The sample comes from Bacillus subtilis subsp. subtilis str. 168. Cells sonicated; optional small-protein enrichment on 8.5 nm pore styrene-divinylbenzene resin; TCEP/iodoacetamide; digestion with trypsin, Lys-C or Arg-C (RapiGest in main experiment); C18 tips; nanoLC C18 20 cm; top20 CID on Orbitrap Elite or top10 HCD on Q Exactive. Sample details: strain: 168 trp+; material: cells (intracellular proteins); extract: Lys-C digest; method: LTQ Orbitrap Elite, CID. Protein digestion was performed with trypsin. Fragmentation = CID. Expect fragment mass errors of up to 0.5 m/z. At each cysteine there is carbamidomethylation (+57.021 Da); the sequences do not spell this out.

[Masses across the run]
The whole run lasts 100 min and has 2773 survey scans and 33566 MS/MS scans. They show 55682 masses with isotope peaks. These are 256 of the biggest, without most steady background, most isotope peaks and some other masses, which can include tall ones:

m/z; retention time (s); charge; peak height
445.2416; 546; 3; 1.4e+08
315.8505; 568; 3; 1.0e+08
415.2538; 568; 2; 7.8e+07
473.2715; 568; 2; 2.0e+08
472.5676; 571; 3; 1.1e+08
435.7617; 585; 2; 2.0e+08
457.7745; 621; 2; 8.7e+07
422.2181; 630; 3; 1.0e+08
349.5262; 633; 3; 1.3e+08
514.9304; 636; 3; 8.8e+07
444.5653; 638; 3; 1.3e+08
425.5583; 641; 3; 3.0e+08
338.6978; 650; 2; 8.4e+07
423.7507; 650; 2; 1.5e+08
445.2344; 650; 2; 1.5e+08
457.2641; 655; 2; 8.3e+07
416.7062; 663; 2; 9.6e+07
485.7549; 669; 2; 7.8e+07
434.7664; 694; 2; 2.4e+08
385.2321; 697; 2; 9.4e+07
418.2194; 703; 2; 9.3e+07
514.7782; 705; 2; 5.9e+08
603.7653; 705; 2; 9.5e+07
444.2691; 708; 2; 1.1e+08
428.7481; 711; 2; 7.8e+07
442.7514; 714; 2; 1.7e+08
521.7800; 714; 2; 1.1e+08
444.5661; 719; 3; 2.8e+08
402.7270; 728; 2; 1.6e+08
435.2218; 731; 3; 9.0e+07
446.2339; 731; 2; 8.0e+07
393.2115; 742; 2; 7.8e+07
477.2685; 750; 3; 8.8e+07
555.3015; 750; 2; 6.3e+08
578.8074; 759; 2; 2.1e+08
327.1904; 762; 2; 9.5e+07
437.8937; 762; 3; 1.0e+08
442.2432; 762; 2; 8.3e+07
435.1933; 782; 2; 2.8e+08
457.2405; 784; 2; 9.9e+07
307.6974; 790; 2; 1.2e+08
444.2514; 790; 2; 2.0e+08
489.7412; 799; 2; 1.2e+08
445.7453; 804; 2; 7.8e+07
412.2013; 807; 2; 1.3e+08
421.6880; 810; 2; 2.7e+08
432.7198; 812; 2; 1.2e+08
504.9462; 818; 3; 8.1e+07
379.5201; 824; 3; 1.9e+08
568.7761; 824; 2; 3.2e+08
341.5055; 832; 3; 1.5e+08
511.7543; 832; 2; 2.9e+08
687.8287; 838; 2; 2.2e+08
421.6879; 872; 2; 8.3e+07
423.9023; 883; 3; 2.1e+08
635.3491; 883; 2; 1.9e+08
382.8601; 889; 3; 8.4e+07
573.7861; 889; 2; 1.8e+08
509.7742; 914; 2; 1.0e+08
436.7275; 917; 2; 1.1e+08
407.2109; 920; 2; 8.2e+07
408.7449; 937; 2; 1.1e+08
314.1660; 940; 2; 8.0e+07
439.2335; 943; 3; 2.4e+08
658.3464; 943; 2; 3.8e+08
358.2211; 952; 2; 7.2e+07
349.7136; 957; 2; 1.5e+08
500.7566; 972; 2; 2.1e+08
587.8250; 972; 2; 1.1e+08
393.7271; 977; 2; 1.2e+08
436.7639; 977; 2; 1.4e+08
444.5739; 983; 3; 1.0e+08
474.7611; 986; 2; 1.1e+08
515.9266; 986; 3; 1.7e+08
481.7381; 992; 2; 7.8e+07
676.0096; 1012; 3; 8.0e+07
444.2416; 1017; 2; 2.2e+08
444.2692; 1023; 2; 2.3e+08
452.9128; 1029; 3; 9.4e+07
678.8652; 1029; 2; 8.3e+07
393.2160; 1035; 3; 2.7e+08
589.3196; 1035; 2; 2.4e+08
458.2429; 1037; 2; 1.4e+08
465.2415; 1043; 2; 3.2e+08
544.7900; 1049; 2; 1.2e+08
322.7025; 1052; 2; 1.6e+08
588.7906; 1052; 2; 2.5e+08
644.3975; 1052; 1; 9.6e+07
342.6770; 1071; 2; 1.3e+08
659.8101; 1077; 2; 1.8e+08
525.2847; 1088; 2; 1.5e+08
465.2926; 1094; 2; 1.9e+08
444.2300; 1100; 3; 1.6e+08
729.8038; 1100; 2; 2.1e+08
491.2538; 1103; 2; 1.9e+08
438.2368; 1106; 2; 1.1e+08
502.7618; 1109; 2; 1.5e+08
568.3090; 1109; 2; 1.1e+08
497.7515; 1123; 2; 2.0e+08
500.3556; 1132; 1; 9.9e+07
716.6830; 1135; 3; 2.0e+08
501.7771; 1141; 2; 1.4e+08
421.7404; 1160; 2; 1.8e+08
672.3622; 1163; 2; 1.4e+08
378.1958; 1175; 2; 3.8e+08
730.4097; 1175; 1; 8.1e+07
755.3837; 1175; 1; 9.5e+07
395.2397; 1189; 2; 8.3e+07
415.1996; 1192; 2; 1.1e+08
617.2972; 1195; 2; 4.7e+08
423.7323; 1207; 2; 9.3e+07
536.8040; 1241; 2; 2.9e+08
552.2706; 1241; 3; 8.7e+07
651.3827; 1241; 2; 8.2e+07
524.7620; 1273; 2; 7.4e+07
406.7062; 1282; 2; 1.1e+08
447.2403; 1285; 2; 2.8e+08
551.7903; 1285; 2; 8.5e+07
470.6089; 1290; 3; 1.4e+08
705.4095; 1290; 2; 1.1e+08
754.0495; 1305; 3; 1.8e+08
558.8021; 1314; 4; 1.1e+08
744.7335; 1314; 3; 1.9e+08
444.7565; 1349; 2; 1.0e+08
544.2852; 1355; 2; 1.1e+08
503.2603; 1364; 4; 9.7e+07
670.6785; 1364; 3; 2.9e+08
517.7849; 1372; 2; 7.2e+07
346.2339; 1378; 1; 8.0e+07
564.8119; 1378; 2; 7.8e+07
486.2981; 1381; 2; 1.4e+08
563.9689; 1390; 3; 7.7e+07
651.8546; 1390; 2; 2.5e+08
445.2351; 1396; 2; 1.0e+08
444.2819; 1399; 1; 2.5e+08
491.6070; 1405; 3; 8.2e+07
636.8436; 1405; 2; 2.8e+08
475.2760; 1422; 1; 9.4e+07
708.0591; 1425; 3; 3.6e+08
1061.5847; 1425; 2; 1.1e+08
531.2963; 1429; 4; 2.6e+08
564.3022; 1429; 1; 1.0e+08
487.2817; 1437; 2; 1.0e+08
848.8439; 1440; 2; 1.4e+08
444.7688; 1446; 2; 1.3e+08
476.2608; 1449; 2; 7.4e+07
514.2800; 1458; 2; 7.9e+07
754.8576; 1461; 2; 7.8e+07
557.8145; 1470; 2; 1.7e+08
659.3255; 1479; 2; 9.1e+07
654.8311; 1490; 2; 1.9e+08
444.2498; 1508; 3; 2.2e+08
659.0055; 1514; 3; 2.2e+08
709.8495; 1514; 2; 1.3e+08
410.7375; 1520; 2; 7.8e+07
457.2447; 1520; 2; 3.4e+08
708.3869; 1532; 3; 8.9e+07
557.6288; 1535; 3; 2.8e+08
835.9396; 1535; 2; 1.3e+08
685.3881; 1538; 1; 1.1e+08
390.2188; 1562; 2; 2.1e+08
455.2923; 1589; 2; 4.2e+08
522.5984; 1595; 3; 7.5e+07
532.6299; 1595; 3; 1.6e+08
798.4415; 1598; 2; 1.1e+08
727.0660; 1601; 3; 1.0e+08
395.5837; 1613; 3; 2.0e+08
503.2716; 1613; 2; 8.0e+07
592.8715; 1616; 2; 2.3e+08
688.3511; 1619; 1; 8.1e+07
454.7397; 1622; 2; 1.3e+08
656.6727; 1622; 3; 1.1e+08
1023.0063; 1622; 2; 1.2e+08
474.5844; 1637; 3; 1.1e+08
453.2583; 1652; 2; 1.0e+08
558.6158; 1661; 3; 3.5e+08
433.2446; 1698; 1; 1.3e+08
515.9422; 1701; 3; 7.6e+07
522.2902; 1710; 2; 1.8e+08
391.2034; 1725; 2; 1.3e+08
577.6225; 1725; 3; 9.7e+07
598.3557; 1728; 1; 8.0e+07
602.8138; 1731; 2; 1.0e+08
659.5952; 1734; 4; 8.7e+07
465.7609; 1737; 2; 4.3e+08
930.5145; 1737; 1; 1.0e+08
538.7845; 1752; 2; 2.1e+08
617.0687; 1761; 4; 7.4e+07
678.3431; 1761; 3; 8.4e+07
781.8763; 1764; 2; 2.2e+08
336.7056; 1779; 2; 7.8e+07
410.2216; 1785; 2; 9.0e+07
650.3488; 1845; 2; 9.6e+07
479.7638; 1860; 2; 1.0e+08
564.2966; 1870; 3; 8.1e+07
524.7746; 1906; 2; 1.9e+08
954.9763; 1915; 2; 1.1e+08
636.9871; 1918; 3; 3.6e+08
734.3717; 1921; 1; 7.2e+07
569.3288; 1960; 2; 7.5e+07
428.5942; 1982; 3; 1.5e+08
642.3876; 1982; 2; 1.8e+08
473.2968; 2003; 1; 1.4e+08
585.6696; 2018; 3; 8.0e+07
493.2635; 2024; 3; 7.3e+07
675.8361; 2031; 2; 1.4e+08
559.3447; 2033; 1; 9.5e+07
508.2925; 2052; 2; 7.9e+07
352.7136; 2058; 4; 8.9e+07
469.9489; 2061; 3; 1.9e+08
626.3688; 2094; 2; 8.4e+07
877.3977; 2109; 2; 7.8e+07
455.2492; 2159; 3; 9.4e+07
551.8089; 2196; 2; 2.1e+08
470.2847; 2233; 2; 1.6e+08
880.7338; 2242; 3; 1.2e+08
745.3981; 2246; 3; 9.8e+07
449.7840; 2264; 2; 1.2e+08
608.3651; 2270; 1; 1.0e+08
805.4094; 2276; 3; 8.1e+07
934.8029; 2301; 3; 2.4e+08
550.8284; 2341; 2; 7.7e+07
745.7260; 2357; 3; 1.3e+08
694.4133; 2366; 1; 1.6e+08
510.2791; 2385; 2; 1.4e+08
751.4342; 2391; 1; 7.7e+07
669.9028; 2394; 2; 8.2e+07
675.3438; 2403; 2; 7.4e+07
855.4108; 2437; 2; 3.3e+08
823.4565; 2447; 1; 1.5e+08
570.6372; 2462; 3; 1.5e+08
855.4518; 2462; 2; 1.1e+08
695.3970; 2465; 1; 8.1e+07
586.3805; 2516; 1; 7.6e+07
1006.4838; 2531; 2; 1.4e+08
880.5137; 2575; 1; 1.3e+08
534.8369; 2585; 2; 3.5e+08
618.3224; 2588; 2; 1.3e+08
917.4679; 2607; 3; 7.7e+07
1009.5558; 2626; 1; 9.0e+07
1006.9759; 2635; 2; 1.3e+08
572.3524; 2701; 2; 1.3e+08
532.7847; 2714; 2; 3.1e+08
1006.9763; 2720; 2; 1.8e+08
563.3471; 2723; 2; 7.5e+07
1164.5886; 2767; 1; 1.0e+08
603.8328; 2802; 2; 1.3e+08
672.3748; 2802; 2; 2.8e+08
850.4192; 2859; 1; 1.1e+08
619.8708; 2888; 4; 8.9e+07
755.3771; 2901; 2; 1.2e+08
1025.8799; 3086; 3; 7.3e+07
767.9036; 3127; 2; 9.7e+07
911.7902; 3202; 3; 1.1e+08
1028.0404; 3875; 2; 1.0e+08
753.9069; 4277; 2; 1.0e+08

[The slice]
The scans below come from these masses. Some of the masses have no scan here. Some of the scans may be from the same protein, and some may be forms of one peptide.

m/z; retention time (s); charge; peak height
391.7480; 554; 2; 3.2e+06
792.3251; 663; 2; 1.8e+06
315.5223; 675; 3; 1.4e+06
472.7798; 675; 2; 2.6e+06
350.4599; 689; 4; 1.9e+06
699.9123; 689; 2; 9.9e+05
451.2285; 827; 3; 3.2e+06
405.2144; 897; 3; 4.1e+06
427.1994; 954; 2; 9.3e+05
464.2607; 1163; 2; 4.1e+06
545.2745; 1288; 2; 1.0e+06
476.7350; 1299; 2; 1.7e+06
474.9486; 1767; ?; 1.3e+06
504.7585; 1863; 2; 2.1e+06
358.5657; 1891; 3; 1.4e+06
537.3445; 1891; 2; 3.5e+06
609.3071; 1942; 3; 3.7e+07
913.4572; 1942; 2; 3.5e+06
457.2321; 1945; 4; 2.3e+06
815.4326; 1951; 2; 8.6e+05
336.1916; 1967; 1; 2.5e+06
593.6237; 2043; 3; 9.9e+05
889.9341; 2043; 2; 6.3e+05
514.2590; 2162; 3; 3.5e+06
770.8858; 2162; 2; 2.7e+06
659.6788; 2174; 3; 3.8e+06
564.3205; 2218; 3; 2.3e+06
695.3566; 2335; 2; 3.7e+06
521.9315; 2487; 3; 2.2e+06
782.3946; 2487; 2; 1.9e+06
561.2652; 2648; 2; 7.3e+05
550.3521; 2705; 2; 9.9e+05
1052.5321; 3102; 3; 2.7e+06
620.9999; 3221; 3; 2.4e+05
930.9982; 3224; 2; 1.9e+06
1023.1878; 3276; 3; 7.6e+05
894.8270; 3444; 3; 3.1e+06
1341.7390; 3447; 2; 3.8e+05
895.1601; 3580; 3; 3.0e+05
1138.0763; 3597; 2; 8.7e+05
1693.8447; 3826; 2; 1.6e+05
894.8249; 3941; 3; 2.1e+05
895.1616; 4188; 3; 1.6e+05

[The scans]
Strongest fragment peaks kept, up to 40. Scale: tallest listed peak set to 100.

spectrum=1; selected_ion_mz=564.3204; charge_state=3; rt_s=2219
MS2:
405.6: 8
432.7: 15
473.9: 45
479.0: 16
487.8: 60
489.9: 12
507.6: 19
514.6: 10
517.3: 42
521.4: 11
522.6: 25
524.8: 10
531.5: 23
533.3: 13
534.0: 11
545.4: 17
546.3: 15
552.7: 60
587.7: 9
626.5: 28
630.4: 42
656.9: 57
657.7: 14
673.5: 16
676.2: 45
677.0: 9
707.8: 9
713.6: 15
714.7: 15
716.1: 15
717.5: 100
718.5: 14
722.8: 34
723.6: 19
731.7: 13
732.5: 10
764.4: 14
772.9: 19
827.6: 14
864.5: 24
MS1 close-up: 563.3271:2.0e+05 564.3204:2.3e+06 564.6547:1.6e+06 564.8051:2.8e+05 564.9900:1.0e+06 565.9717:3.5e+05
Peptide matches:
  IRSIGVSNFSLEQLK	0.99
Protein: Aldo-keto reductase IolS (iolS, P46336)
Assignments: y4 517.3, y5 630.4, y6 717.5, y7 864.5, y7++ 432.7, y8++ 489.9, y9++ 533.3, b6 626.5, b7 713.6, b8 827.6, b9++ 487.8, b10++ 531.5, b9-H2O++ 479.0, y6 M+1 718.5

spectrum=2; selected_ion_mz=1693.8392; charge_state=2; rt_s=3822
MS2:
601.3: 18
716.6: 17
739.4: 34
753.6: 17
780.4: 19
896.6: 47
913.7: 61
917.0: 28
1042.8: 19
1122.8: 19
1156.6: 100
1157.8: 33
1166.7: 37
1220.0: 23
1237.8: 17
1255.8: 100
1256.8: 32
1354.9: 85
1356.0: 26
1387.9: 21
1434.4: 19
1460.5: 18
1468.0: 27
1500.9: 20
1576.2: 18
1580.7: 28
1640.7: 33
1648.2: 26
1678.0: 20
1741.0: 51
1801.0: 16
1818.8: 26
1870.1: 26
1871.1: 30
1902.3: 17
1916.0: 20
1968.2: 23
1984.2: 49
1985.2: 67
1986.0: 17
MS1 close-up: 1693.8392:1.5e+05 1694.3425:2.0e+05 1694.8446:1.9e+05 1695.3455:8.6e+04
Peptide matches:
  TETGLVVNVPFFVNEGDTLVVNTSDGSYVSRA	0.90
Protein: Elongation factor P (efp, P49778)
Assignments: y7 739.4, y10 1042.8, y11 1156.6, y12 1255.8, y13 1354.9, y14 1468.0, y17 1741.0, y18 1870.1, y19 1984.2, b6 601.3, b9 913.7, b17 1818.8, y27-H2O++ 1434.4, b9-NH3 896.6, b14-NH3 1500.9, b17-H2O 1801.0, y12-H2O or y23++ 1237.8, y12 M+1 1256.8, y13 M+1 1356.0, y18 M+1 1871.1, y19 M+1 1985.2

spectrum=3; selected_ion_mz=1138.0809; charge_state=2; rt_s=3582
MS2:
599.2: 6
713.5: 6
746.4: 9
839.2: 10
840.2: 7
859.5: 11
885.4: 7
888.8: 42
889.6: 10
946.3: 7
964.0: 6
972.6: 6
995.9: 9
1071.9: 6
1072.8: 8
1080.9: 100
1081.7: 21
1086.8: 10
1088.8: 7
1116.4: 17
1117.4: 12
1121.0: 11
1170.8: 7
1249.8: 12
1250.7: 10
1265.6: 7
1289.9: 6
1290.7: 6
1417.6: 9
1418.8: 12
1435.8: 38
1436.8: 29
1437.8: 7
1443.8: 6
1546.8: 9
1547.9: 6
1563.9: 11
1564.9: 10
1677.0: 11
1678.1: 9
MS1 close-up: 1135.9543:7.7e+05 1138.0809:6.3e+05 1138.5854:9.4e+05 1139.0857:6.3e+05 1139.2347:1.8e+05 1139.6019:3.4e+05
Peptide matches:
  DGLVDVLQGEYNLLNREAEK	0.99
Protein: Aldo-keto reductase IolS (iolS, P46336)
Assignments: y6 746.4, y7 859.5, y8 972.6, y9 1086.8, y10 1249.8, y12 1435.8, y13 1563.9, y14 1677.0, y14++ 839.2, y15++ 888.8, y16++ 946.3, y17++ 995.9, y19++ 1080.9, b6 599.2, y12-NH3 1418.8, y13-NH3 1546.8, y19-H2O++ 1071.9, y10 M+1 1250.7, y12 M+1 1436.8, y13-NH3 M+1 1547.9, y13 M+1 1564.9, y14 M+1 1678.1

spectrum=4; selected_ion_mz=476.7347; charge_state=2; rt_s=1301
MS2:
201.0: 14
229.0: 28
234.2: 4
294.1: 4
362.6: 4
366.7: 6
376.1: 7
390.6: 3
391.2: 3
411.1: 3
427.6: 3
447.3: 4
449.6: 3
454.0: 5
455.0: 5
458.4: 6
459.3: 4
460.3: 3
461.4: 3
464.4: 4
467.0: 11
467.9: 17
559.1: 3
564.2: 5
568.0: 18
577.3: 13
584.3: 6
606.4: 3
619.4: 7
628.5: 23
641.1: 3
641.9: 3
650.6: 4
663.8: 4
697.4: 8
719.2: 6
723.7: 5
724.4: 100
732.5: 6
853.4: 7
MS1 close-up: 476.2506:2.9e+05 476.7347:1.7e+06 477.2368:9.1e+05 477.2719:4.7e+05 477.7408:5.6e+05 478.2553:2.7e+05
Peptide matches:
  VEFVEDSK	0.95
Protein: Small ribosomal subunit protein uS8 (rpsH, P12879)
Assignments: y2 234.2, y5 577.3, y6 724.4, y6++ 362.6, y7 853.4, b2 229.0, b3 376.1, b6 719.2, a2 201.0, a4 447.3, precursor-H2O++ 467.9

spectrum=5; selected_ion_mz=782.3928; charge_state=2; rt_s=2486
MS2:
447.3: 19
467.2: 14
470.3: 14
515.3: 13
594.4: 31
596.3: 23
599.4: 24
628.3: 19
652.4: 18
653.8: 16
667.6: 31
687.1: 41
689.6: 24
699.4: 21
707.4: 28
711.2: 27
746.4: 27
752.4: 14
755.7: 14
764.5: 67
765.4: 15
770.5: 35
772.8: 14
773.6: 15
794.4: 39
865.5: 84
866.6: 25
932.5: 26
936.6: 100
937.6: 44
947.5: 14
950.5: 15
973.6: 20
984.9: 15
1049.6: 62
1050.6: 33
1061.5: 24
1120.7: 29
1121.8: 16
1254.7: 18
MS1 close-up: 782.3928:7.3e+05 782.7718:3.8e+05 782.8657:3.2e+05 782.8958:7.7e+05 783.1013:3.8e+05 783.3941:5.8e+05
Peptide matches:
  GEADAALAASIFHYK	0.99
Protein: Imidazole glycerol phosphate synthase subunit HisF (hisF, O34727)
Assignments: y3 447.3, y4 594.4, y5 707.4, y6 794.4, y7 865.5, y8 936.6, y9 1049.6, y10 1120.7, y11++ 596.3, y13++ 689.6, b6 515.3, b7 628.3, b8 699.4, b9 770.5, b13 1254.7, b9-H2O 752.4, precursor-H2O++ 773.6, y7 M+1 866.6, y8 M+1 937.6, y9 M+1 1050.6, y10 M+1 1121.8

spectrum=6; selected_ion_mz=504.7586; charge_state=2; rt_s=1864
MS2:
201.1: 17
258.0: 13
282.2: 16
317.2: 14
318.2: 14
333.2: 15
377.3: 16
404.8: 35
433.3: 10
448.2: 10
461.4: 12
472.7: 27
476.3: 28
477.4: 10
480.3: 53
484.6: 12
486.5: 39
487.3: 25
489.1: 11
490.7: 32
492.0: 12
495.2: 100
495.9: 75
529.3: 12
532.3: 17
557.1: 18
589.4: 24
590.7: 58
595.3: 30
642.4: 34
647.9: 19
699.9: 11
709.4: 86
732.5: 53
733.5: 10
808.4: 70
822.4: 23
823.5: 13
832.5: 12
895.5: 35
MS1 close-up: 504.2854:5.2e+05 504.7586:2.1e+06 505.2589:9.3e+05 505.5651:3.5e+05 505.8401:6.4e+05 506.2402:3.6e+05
Peptide matches:
  ISVNDFRTG	0.99
Protein: Elongation factor P (efp, P49778)
Assignments: y3 333.2, y4 480.3, y5 595.3, y6 709.4, y7 808.4, y7++ 404.8, y8 895.5, y8++ 448.2, b2 201.1, b5 529.3, b7 832.5, b3-H2O 282.2, precursor-H2O++ 495.9

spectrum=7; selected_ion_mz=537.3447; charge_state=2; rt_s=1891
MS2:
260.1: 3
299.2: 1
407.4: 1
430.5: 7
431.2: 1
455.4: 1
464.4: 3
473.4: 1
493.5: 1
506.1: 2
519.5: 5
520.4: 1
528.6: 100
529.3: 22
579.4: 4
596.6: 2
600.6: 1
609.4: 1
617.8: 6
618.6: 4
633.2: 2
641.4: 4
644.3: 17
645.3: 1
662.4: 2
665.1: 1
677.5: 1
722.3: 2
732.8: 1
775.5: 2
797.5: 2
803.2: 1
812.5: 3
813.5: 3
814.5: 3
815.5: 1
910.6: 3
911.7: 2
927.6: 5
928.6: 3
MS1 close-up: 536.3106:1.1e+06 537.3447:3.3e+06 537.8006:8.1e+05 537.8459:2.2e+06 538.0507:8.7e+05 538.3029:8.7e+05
Peptide matches:
  QGIIRVFLK	0.99
Protein: Small ribosomal subunit protein uS8 (rpsH, P12879)
Assignments: y2 260.1, y6 775.5, b7 814.5, b8 927.6, y5-H2O 644.3, b7-NH3 797.5, b8-NH3 910.6, precursor-H2O++ 528.6, precursor-NH3++ 529.3, y5-H2O M+1 645.3, b7 M+1 815.5, b8-NH3 M+1 911.7

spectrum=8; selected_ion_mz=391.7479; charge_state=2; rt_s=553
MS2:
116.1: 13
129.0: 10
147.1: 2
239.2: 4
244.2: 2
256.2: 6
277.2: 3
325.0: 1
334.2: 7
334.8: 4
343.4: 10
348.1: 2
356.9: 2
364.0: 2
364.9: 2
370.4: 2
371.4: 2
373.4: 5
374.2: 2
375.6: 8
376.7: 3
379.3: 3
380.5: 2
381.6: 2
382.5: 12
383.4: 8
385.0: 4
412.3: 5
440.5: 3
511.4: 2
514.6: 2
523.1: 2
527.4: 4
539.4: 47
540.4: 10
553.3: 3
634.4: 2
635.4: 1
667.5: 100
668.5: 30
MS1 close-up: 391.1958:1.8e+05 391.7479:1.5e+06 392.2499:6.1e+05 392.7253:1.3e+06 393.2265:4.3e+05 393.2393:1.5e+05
Peptide matches:
  VRPSVKP	0.95
Protein: Large ribosomal subunit protein bL36 (rpmJ, P20278)
Assignments: y1 116.1, y2 244.2, y3 343.4, y5 527.4, b2 256.2, b4 440.5, b5 539.4, b6 667.5, y4-H2O 412.3, b2-NH3 239.2, precursor-H2O++ 382.5, b5 M+1 540.4, b6 M+1 668.5

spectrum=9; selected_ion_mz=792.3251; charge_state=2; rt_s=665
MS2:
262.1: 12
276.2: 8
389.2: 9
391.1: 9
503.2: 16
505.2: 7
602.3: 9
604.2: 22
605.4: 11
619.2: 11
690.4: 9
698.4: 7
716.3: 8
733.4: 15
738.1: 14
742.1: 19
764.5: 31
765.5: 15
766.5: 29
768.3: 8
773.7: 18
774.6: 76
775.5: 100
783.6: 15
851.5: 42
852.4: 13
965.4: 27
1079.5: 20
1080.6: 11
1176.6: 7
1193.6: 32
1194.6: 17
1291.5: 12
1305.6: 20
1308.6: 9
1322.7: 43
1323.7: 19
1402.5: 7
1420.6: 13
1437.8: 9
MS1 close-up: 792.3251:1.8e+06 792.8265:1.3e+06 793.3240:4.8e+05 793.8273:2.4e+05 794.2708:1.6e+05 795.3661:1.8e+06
Peptide matches:
  TCENNNSCTNLEK	0.99
Protein: Sporulation-delaying protein SdpA (sdpA, O34889)
Assignments: y2 276.2, y3 389.2, y4 503.2, y5 604.2, y6 764.5, y7 851.5, y8 965.4, y9 1079.5, y10 1193.6, y11 1322.7, y12++ 742.1, b2 262.1, b3 391.1, b4 505.2, b5 619.2, b6 733.4, b11 1308.6, b12 1437.8, y10-NH3 1176.6, y11-NH3 1305.6, b5-NH3 602.3, b6-NH3 716.3, b11-NH3 1291.5, b12-NH3 1420.6, precursor-H2O++ 783.6, y5 M+1 605.4, y6 M+1 765.5, y7 M+1 852.4, y9 M+1 1080.6, y10 M+1 1194.6, y11 M+1 1323.7

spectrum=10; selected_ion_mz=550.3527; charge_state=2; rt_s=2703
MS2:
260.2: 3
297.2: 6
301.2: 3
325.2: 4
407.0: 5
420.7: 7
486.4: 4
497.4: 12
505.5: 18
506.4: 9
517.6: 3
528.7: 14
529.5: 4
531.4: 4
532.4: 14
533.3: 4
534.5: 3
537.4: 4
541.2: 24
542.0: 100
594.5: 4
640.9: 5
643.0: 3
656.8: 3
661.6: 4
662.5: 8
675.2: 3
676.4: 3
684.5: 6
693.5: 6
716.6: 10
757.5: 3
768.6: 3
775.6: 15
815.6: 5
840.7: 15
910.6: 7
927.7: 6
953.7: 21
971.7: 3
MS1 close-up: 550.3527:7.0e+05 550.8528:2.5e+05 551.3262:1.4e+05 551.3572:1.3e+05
Peptide matches: no reliable match

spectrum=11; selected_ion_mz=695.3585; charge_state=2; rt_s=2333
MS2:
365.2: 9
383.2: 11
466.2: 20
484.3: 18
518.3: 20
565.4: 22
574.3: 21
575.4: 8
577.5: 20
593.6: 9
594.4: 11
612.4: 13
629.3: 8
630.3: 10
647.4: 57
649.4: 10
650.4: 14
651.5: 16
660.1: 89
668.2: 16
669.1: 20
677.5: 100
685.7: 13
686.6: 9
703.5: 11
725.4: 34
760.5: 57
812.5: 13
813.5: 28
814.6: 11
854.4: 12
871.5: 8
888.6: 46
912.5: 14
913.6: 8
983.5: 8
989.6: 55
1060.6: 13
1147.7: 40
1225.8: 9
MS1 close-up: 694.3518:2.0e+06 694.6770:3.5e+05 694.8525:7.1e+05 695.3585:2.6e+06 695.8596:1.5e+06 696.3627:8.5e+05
Peptide matches:
  ELSATQIEEELK	0.99
Protein: Elongation factor P (efp, P49778)
Assignments: y4 518.3, y5 647.4, y6 760.5, y7 888.6, y8 989.6, y9 1060.6, y10 1147.7, y10++ 574.3, y5-H2O 629.3, y7-NH3 871.5, y10-H2O++ 565.4, b4-H2O 383.2, b5-H2O 484.3, b6-H2O 612.4, b7-H2O 725.4, b8-H2O 854.4, b9-H2O 983.5, b11-H2O 1225.8, b6 or y5-NH3 630.3

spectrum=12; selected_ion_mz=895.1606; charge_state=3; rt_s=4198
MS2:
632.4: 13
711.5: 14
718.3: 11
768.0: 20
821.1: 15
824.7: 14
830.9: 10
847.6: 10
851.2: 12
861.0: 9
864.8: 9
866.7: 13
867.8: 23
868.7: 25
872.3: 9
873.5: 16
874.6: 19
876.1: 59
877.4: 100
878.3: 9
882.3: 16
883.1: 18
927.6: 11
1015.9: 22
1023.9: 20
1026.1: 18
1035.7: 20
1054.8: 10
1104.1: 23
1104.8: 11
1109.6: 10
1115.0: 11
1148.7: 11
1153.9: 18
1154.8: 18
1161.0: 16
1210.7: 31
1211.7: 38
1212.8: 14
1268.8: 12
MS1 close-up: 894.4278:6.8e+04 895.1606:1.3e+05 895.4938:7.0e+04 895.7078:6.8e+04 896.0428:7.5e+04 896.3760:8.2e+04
Peptide matches:
  SN(deam)EVPRVLNGLGIAIISTSQGVLTDK at M+1	0.30
Protein: Small ribosomal subunit protein uS8 (rpsH, P12879), if the peptide is right
Assignments: y6 632.4, y8 847.6, y10 1035.7, y11 1148.7, b14++ 711.5, b15++ 768.0, b16++ 824.7, b20++ 1026.1, b21++ 1054.8, b22++ 1104.1, b23++ 1161.0, b24++ 1211.7, b25++ 1268.8

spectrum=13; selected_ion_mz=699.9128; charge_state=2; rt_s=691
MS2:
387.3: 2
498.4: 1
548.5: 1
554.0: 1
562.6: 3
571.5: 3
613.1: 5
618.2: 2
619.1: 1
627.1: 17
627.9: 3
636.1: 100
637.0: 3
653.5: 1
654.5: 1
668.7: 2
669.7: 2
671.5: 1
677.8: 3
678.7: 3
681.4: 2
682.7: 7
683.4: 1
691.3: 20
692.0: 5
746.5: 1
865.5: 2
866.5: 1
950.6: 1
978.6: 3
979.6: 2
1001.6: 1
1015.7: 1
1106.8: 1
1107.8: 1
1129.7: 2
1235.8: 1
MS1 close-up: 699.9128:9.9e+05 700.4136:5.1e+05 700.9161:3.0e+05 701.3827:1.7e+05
Peptide matches:
  LRNLRTGAIQEK	0.99
Protein: Elongation factor P (efp, P49778)
Assignments: y10 1129.7, b10++ 562.6, b11++ 627.1, b5-NH3 636.1, b9-NH3 978.6, b5-NH3 M+1 637.0, b9-NH3 M+1 979.6

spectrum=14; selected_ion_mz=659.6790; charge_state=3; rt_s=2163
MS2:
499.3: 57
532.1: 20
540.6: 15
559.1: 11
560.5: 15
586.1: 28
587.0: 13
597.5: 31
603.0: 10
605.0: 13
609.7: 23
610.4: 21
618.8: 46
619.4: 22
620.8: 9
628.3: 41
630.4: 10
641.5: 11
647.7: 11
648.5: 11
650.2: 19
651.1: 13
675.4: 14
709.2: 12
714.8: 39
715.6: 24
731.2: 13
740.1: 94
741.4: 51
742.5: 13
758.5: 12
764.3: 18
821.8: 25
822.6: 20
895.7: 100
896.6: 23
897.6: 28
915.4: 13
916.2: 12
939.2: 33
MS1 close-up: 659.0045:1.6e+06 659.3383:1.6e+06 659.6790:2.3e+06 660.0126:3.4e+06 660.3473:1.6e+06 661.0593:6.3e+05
Peptide matches: no confident match

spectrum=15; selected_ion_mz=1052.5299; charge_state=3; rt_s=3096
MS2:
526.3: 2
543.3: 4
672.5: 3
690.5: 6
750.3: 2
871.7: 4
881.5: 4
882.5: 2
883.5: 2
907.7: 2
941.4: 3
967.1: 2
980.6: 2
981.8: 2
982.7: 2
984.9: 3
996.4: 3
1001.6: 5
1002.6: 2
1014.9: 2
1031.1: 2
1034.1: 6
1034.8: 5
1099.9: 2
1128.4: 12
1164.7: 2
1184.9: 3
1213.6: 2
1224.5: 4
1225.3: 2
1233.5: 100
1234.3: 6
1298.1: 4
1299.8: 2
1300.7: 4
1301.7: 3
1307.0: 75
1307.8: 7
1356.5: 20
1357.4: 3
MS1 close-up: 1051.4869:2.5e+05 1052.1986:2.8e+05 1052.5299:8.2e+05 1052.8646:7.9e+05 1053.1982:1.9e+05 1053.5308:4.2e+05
Peptide matches:
  SDLQVFPIGLGTNAVGGHN(deam)LYPNLNEETGK	0.75
  SDLQVFPIGLGTN(deam)AVGGHNLYPNLNEETGK	0.05
The site of the modification is ambiguous.
Protein: Aldo-keto reductase IolS (iolS, P46336), if the peptide is right
Assignments for the leading candidate: y9 1001.6, y10 1164.7, y22++ 1128.4, y24++ 1233.5, y25++ 1307.0, y26++ 1356.5, b5 543.3, b6 690.5, b5-NH3 526.3, b6-H2O 672.5, b8-NH3 883.5, y9 M+1 1002.6

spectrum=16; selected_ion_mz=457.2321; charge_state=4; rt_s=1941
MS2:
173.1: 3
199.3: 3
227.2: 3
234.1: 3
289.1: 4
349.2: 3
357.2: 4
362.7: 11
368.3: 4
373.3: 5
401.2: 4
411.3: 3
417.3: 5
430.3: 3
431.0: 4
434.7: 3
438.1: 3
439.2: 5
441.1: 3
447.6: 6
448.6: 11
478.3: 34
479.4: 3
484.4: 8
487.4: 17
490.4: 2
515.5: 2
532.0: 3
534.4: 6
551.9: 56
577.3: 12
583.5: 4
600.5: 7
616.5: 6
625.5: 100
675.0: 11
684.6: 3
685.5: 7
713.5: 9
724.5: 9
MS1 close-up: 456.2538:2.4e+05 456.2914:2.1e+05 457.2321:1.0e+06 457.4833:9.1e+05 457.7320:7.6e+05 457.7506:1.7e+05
Against scan 4, this peptide measures about 873.44 Da heavier. Recurring here: scan 4's y2, y5 and y6.
Peptide matches:
  REGFIRDVEFVEDSK	0.99
Protein: Small ribosomal subunit protein uS8 (rpsH, P12879)
Assignments: y2 234.1, y3 349.2, y4 478.3, y5 577.3, y6 724.5, y9++ 534.4, b4 490.4, b8++ 487.4, b9++ 551.9, b10++ 625.5, b11++ 675.0, y4 M+1 479.4

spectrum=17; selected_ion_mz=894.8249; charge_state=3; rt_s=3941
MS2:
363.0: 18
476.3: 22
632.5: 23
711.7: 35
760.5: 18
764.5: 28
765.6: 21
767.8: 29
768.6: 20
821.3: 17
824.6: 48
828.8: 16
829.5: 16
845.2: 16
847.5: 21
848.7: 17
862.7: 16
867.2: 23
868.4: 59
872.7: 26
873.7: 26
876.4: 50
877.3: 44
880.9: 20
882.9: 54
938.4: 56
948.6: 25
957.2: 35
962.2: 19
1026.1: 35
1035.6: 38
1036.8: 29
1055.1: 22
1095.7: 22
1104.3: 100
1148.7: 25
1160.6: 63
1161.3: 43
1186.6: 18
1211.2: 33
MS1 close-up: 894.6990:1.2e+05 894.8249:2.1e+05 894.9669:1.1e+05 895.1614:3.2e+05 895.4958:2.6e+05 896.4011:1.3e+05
Peptide matches:
  SNEVPRVLN(deam)GLGIAIISTSQGVLTDK	0.60
  SN(deam)EVPRVLNGLGIAIISTSQGVLTDK	0.15
The site of the modification is ambiguous.
Protein: Small ribosomal subunit protein uS8 (rpsH, P12879), if the peptide is right
Assignments for the leading candidate: y3 363.0, y4 476.3, y6 632.5, y7 760.5, y8 847.5, y9 948.6, y10 1035.6, y11 1148.7, b14++ 711.7, b15++ 767.8, b16++ 824.6, b17++ 868.4, b19++ 962.2, b20++ 1026.1, b22++ 1104.3, b23++ 1160.6, b24++ 1211.2, y8-H2O 829.5, b7-H2O 764.5, y10 M+1 1036.8

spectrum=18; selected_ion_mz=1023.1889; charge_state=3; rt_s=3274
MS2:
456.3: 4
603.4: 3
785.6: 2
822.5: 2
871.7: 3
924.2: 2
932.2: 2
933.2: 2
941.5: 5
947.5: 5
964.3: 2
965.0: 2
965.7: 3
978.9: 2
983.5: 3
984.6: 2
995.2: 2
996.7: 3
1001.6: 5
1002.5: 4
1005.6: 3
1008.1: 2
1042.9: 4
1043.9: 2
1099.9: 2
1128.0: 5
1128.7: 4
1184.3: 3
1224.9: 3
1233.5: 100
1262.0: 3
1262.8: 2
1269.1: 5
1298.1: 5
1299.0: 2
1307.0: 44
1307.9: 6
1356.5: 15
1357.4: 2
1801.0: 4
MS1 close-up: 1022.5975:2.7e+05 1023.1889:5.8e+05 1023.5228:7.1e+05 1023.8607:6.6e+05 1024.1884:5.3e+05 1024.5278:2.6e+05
Peptide matches:
  DLQVFPIGLGTNAVGGHNLYPNLNEETGK	0.90
Protein: Aldo-keto reductase IolS (iolS, P46336)
Assignments: y9 1001.6, y22++ 1128.0, y24++ 1233.5, y25++ 1307.0, y26++ 1356.5, y27+++ 947.5, b4 456.3, b5 603.4, y19-H2O++ 1005.6, y9 M+1 1002.5

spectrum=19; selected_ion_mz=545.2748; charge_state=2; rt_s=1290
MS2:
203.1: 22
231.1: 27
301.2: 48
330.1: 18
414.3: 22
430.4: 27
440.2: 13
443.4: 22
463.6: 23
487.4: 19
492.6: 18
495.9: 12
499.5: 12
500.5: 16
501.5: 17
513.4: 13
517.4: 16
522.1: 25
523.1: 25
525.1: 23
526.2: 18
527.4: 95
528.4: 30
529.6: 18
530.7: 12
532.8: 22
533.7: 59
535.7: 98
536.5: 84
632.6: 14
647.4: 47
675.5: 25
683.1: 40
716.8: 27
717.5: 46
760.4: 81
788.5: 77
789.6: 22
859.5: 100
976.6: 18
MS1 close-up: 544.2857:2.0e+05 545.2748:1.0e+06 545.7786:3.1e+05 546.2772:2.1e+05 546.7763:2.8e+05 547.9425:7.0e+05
Peptide matches:
  VMVICENPK	0.99
Protein: Large ribosomal subunit protein bL36 (rpmJ, P20278)
Assignments: y4 487.4, y5 647.4, y6 760.4, y7 859.5, y7++ 430.4, y8++ 495.9, b2 231.1, b3 330.1, b4 443.4, a2 203.1

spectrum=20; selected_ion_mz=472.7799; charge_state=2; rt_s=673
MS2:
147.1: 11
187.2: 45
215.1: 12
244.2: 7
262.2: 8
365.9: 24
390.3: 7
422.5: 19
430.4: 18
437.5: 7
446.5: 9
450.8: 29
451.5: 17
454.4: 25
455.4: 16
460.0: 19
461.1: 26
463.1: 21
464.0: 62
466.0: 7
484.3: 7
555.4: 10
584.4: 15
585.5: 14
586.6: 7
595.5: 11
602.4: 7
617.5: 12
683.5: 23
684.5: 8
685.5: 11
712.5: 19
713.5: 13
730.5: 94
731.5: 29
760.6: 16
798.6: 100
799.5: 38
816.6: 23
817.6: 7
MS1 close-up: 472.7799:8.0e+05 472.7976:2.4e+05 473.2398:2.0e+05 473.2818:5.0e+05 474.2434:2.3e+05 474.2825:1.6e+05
Peptide matches:
  TILRAGADK	0.99
Protein: Imidazole glycerol phosphate synthase subunit HisF (hisF, O34727)
Assignments: y1 147.1, y2 262.2, y4 390.3, y6 617.5, y7 730.5, y7++ 365.9, y8++ 422.5, b2 215.1, b4 484.3, b5 555.4, b7 683.5, b8 798.6, y2-H2O 244.2, y7-H2O 712.5, a2 187.2, precursor-H2O++ 464.0, b7 M+1 684.5, y7 M+1 731.5, b8 M+1 799.5

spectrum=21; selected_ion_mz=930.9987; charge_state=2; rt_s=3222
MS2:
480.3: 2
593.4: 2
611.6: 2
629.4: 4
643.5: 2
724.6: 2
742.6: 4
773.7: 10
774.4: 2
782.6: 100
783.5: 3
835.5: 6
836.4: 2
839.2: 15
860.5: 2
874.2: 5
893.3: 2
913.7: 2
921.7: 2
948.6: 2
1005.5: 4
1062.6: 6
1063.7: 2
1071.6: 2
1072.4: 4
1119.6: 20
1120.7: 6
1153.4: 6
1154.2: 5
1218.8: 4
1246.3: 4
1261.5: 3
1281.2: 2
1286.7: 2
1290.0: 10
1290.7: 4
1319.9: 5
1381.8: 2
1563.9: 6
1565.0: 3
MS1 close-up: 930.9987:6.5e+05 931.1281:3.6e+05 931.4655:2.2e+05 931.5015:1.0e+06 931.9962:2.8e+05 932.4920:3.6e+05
Peptide matches:
  LAIPFTVGGGINQLSDMK	0.99
Protein: Imidazole glycerol phosphate synthase subunit HisF (hisF, O34727)
Assignments: y4 480.3, y5 593.4, y7 835.5, y8 948.6, y9 1005.5, y10 1062.6, y11 1119.6, y12 1218.8, y13 1319.9, y15 1563.9, y15++ 782.6, y16++ 839.2, b6 643.5, b7 742.6, b14 1381.8, y15-H2O++ 773.7, b7-H2O 724.6, y7 M+1 836.4, y10 M+1 1063.7, y11 M+1 1120.7, y15 M+1 1565.0

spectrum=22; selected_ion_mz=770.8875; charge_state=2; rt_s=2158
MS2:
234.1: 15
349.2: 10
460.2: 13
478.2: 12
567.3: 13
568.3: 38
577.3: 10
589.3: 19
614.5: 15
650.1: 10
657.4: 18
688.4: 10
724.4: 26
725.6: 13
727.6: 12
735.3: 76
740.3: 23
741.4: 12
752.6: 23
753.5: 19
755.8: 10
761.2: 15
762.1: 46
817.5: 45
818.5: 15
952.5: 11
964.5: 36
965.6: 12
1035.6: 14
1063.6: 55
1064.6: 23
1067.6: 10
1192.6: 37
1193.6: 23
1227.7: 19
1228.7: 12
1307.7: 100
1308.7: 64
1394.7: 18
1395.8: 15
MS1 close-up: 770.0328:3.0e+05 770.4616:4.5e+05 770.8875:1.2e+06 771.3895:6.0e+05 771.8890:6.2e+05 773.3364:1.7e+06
Against scan 16, the neutral mass is about 285.14 Da lighter. The peaks in common include scan 16's y2, y3, y4, y5 and y6.
Peptide matches:
  GFIRDVEFVEDSK	0.99
Protein: Small ribosomal subunit protein uS8 (rpsH, P12879)
Assignments: y2 234.1, y3 349.2, y4 478.2, y5 577.3, y6 724.4, y8 952.5, y9 1067.6, b5 589.3, b6 688.4, b7 817.5, b8 964.5, b9 1063.6, b10 1192.6, b11 1307.7, b12 1394.7, y4-H2O 460.2, a9 1035.6, precursor-H2O++ 762.1, b7 M+1 818.5, b8 M+1 965.6, b9 M+1 1064.6, b10 M+1 1193.6, b11 M+1 1308.7, b12 M+1 1395.8

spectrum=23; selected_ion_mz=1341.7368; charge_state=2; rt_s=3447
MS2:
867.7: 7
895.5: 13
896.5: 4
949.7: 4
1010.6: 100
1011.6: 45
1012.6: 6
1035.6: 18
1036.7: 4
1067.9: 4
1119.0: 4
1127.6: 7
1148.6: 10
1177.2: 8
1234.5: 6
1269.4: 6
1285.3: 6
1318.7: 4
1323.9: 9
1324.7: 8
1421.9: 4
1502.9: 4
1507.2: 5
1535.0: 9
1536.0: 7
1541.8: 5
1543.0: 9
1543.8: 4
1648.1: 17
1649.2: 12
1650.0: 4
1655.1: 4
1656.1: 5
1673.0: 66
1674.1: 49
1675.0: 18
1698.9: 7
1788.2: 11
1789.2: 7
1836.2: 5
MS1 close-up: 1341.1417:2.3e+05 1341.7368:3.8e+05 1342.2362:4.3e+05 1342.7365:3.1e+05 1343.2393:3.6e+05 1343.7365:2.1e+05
Peptide matches:
  SNEVPRVLN(deam)GLGIAIISTSQGVLTDK	0.90
Protein: Small ribosomal subunit protein uS8 (rpsH, P12879)
Assignments: y10 1035.6, y11 1148.6, y15 1502.9, y17 1673.0, y18 1788.2, b8 895.5, b9 1010.6, b14 1421.9, b15 1535.0, b16 1648.1, b18 1836.2, y17-H2O 1655.1, y17-NH3 1656.1, a8 867.7, b8 M+1 896.5, b9 M+1 1011.6, y10 M+1 1036.7, b15 M+1 1536.0, b16 M+1 1649.2, y17 M+1 1674.1, y18 M+1 1789.2

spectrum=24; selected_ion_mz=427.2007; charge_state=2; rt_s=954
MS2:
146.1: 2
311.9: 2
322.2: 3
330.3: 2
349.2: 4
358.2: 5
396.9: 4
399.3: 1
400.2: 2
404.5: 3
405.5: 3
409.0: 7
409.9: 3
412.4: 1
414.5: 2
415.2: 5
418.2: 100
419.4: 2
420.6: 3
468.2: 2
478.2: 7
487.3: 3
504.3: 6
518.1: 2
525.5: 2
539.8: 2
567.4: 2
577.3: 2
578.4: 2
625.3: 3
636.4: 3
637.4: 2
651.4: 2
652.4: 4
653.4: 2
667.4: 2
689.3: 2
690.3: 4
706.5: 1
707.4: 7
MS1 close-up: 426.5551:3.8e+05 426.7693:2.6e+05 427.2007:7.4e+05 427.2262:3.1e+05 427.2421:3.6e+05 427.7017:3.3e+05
Compared with scan 22, this peptide measures about 687.37 Da lighter. Recurring here: that scan's y3, y4 and y5.
Peptide matches:
  EFVEDSK	0.95
Protein: Small ribosomal subunit protein uS8 (rpsH, P12879)
Assignments: y3 349.2, y4 478.2, y5 577.3, b3-H2O 358.2, b4-H2O 487.3, b6-H2O 689.3, precursor-H2O++ 418.2

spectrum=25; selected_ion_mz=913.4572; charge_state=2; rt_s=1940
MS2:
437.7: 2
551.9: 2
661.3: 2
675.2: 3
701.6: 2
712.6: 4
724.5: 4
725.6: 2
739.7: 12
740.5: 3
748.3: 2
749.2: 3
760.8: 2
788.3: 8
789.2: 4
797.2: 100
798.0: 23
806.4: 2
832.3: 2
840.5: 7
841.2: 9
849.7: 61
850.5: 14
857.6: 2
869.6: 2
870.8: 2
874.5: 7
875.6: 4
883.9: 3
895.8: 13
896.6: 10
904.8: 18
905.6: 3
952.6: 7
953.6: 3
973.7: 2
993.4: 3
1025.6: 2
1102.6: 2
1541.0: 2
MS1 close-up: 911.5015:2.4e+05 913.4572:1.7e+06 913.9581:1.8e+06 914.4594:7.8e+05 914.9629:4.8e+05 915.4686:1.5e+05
Relative to scan 22, this peptide measures about 285.14 Da heavier. The peaks in common include scan 22's y6 and y8. Shifted by that mass: scan 22's b5 to 874.5 (b7 here), b6 to 973.7 (b8 here), b7 to 1102.6 (b9 here).
Peptide matches:
  REGFIRDVEFVEDSK	0.99
Protein: Small ribosomal subunit protein uS8 (rpsH, P12879)
Assignments: y6 724.5, y8 952.6, y13 1541.0, b7 874.5, b8 973.7, b9 1102.6, b9++ 551.9, b12++ 739.7, b13++ 797.2, b7-NH3 857.6, precursor-H2O++ 904.8, b7 M+1 875.6, y8 M+1 953.6

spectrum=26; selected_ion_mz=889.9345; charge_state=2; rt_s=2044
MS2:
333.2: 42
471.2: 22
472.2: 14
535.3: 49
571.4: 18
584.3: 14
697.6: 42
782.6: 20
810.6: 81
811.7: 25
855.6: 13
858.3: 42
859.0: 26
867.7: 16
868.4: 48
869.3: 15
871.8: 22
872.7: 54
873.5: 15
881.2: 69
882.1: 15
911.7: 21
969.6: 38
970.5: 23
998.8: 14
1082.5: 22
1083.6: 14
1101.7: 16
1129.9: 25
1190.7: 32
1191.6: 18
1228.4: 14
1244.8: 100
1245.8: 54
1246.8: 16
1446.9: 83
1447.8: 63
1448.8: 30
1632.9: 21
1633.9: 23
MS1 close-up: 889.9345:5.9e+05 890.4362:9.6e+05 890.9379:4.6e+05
Peptide matches:
  RGAGEILLTSMDSDGEK	0.99
Protein: Imidazole glycerol phosphate synthase subunit HisF (hisF, O34727)
Assignments: y3 333.2, y5 535.3, y8 868.4, y9 969.6, y10 1082.5, b5 471.2, b6 584.3, b7 697.6, b8 810.6, b9 911.7, b10 998.8, b11 1129.9, b12 1244.8, b14 1446.9, b16 1632.9, a8 782.6, a11 1101.7, precursor-H2O++ 881.2, b8 M+1 811.7, y8 M+1 869.3, y9 M+1 970.5, y10 M+1 1083.6, b12 M+1 1245.8, b14 M+1 1447.8, b16 M+1 1633.9

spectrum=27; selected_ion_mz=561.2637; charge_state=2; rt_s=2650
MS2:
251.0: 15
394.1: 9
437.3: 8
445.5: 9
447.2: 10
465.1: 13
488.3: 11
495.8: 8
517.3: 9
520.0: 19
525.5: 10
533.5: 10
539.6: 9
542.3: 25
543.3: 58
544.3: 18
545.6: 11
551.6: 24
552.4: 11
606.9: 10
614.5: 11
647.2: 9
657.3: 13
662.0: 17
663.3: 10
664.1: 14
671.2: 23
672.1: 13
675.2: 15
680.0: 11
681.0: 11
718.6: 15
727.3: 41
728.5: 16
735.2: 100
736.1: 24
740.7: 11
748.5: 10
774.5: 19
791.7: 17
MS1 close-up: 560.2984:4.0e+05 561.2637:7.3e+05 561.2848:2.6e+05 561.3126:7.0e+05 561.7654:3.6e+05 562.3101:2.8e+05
Peptide matches:
  VMTDPIADM(ox)L	0.60
Protein: Small ribosomal subunit protein uS8 (rpsH, P12879), if the peptide is right
Assignments: y3 394.1, y4 465.1, y6 675.2, b4 447.2, b6 657.3

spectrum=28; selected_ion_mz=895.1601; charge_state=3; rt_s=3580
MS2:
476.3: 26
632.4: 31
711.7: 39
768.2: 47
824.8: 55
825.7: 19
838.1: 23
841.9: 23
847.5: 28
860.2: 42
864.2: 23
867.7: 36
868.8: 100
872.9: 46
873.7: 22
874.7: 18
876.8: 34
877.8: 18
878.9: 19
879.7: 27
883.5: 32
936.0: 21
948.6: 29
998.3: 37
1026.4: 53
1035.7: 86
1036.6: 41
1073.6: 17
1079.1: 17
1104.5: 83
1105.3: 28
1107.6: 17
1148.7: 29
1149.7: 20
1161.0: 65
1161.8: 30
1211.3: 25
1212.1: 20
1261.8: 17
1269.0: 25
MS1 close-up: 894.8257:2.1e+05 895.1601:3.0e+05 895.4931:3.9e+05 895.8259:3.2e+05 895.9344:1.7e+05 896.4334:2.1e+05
Peptide matches:
  SNEVPRVLN(deam)GLGIAIISTSQGVLTDK at M+1	0.45
  SN(deam)EVPRVLN(deam)GLGIAIISTSQGVLTDK	0.20
  SN(deam)EVPRVLNGLGIAIISTSQGVLTDK at M+1	0.15
The 1 Da shift has two readings: isotope or deamidation.
Protein: Small ribosomal subunit protein uS8 (rpsH, P12879), if the peptide is right
Assignments for the leading candidate: y4 476.3, y6 632.4, y8 847.5, y9 948.6, y10 1035.7, y11 1148.7, y12 1261.8, b14++ 711.7, b15++ 768.2, b16++ 824.8, b20++ 1026.4, b22++ 1104.5, b23++ 1161.0, b24++ 1211.3, b25++ 1269.0, y10 M+1 1036.6, y11 M+1 1149.7

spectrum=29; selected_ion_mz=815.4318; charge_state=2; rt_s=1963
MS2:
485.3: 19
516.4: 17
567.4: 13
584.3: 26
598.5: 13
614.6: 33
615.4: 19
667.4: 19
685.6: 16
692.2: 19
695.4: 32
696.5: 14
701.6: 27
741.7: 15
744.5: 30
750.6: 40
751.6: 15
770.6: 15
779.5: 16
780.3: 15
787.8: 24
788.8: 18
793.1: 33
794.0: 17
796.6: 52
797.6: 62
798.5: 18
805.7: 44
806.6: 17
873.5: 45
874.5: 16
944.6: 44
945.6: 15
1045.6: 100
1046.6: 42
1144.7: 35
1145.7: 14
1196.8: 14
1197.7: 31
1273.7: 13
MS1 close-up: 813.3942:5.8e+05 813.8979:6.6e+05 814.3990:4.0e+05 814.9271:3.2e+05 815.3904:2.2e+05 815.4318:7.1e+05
Peptide matches: not identified

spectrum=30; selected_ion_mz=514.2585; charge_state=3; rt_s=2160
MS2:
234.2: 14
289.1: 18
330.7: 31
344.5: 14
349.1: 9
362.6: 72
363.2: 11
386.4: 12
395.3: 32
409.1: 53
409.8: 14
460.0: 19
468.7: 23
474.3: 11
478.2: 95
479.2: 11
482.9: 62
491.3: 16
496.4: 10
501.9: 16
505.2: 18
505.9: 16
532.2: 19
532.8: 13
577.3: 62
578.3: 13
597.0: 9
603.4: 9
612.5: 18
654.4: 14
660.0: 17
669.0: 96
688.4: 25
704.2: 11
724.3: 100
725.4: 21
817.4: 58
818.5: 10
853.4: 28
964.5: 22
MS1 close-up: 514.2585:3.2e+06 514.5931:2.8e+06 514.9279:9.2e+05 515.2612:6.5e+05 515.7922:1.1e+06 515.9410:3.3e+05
The same neutral mass as scan 22, in a different charge state and at about the same time. Shared peaks include scan 22's b6, b7, b8, y2, y3, y4, y5 and y6.
Peptide matches:
  GFIRDVEFVEDSK	0.99
Protein: Small ribosomal subunit protein uS8 (rpsH, P12879)
Assignments: y2 234.2, y3 349.1, y4 478.2, y5 577.3, y5++ 289.1, y6 724.3, y6++ 362.6, y7 853.4, y10++ 612.5, y11++ 669.0, b4 474.3, b6 688.4, b7 817.4, b7++ 409.1, b8 964.5, b8++ 482.9, b9++ 532.2, b10++ 597.0, b11++ 654.4, y10-H2O++ 603.4, y11-H2O++ 660.0, y4 M+1 479.2, y5 M+1 578.3, y6 M+1 725.4, b7 M+1 818.5

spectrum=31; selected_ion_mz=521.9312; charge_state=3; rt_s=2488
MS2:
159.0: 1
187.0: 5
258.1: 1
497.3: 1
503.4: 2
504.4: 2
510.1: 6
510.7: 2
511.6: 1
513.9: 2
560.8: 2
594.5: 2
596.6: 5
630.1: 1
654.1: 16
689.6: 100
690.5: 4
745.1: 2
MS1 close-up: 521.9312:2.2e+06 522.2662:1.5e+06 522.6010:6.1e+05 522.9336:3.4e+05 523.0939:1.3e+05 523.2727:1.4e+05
Peptide matches:
  GEADAALAASIFHYK	0.90
Protein: Imidazole glycerol phosphate synthase subunit HisF (hisF, O34727)
Assignments: y11++ 596.6, y12++ 654.1, y13++ 689.6, b2 187.0, y14-H2O++ 745.1

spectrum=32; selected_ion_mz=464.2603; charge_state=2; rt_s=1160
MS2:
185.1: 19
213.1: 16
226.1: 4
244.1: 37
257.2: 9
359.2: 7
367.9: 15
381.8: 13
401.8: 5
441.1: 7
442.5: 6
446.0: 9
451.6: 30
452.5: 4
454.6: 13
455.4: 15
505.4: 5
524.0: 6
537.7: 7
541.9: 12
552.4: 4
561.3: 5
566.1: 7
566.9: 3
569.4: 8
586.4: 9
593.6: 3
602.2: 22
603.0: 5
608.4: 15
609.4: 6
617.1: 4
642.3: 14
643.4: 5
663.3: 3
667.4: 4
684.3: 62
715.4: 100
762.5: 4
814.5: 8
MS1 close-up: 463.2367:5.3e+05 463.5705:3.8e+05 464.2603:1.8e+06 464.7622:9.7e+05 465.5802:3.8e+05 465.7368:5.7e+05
Peptide matches:
  IVENIDPK	0.99
Protein: Sporulation-delaying protein SdpA (sdpA, O34889)
Assignments: y2 244.1, y3 359.2, y5 586.4, y6 715.4, y7 814.5, b2 213.1, b5 569.4, b6 684.3, y2-H2O 226.1, b5-NH3 552.4, b6-NH3 667.4, a2 185.1, precursor-H2O++ 455.4

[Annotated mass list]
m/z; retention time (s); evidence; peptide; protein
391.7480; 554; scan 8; VRPSVKP; rpmJ
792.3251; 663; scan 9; TCENNNSCTNLEK; sdpA
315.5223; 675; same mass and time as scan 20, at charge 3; TILRAGADK; hisF
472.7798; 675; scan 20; TILRAGADK; hisF
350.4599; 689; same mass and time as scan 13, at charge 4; LRNLRTGAIQEK; efp
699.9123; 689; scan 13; LRNLRTGAIQEK; efp
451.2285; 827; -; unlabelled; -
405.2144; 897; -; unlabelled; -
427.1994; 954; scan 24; EFVEDSK; rpsH
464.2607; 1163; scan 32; IVENIDPK; sdpA
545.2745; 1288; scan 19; VMVICENPK; rpmJ
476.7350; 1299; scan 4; VEFVEDSK; rpsH
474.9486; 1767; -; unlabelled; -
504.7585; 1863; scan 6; ISVNDFRTG; efp
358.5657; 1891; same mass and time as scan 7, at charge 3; QGIIRVFLK; rpsH
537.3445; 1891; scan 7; QGIIRVFLK; rpsH
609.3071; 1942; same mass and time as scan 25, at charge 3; REGFIRDVEFVEDSK; rpsH
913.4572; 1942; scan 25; REGFIRDVEFVEDSK; rpsH
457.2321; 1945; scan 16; REGFIRDVEFVEDSK; rpsH
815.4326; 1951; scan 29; unlabelled; -
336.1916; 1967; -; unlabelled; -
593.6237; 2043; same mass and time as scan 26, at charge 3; RGAGEILLTSMDSDGEK; hisF
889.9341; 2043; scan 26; RGAGEILLTSMDSDGEK; hisF
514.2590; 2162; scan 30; GFIRDVEFVEDSK; rpsH
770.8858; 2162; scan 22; GFIRDVEFVEDSK; rpsH
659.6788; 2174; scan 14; unlabelled; -
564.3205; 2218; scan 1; IRSIGVSNFSLEQLK; iolS
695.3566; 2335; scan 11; ELSATQIEEELK; efp
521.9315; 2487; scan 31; GEADAALAASIFHYK; hisF
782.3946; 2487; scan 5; GEADAALAASIFHYK; hisF
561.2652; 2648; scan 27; VMTDPIADM(ox)L (uncertain); rpsH, if the peptide is right
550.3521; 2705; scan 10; unlabelled; -
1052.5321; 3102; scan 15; SDLQVFPIGLGTNAVGGHN(deam)LYPNLNEETGK (uncertain); iolS, if the peptide is right
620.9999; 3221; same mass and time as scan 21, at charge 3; LAIPFTVGGGINQLSDMK; hisF
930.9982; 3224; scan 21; LAIPFTVGGGINQLSDMK; hisF
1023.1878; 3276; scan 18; DLQVFPIGLGTNAVGGHNLYPNLNEETGK; iolS
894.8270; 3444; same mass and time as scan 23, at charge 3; SNEVPRVLN(deam)GLGIAIISTSQGVLTDK; rpsH
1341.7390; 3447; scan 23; SNEVPRVLN(deam)GLGIAIISTSQGVLTDK; rpsH
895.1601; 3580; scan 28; SNEVPRVLN(deam)GLGIAIISTSQGVLTDK at M+1 (only a guess); rpsH, if the peptide is right
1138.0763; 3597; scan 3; DGLVDVLQGEYNLLNREAEK; iolS
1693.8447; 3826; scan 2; TETGLVVNVPFFVNEGDTLVVNTSDGSYVSRA; efp
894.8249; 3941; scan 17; SNEVPRVLN(deam)GLGIAIISTSQGVLTDK (uncertain); rpsH, if the peptide is right
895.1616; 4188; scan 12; SN(deam)EVPRVLNGLGIAIISTSQGVLTDK at M+1 (only a guess); rpsH, if the peptide is right

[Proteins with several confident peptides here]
- Scans 1, 3 and 18: 3 peptides of Aldo-keto reductase IolS (iolS, P46336). These scans cover residues 10-38, 149-163 and 168-187 of its 310 residues. Scan 15 may belong here too.
- Scans 2, 6, 11 and 13: 4 peptides of Elongation factor P (efp, P49778). These scans cover residues 2-10, 41-52, 92-103 and 154-185 of its 185 residues.
- Scans 4, 7, 16, 22, 23, 24, 25 and 30: 6 peptides of Small ribosomal subunit protein uS8 (rpsH, P12879). These scans cover residues 42-65 and 91-116 of its 132 residues. Scans 12, 17, 27 and 28 may belong here too.
- Scans 5, 20, 21, 26 and 31: 4 peptides of Imidazole glycerol phosphate synthase subunit HisF (hisF, O34727). These scans cover residues 73-99, 165-181 and 219-233 of its 252 residues.
- Scans 8 and 19: 2 peptides of Large ribosomal subunit protein bL36 (rpmJ, P20278). These scans cover residues 3-9 and 23-31 of its 37 residues.
- Scans 9 and 32: 2 peptides of Sporulation-delaying protein SdpA (sdpA, O34889). These scans cover residues 83-90 and 94-106 of its 158 residues.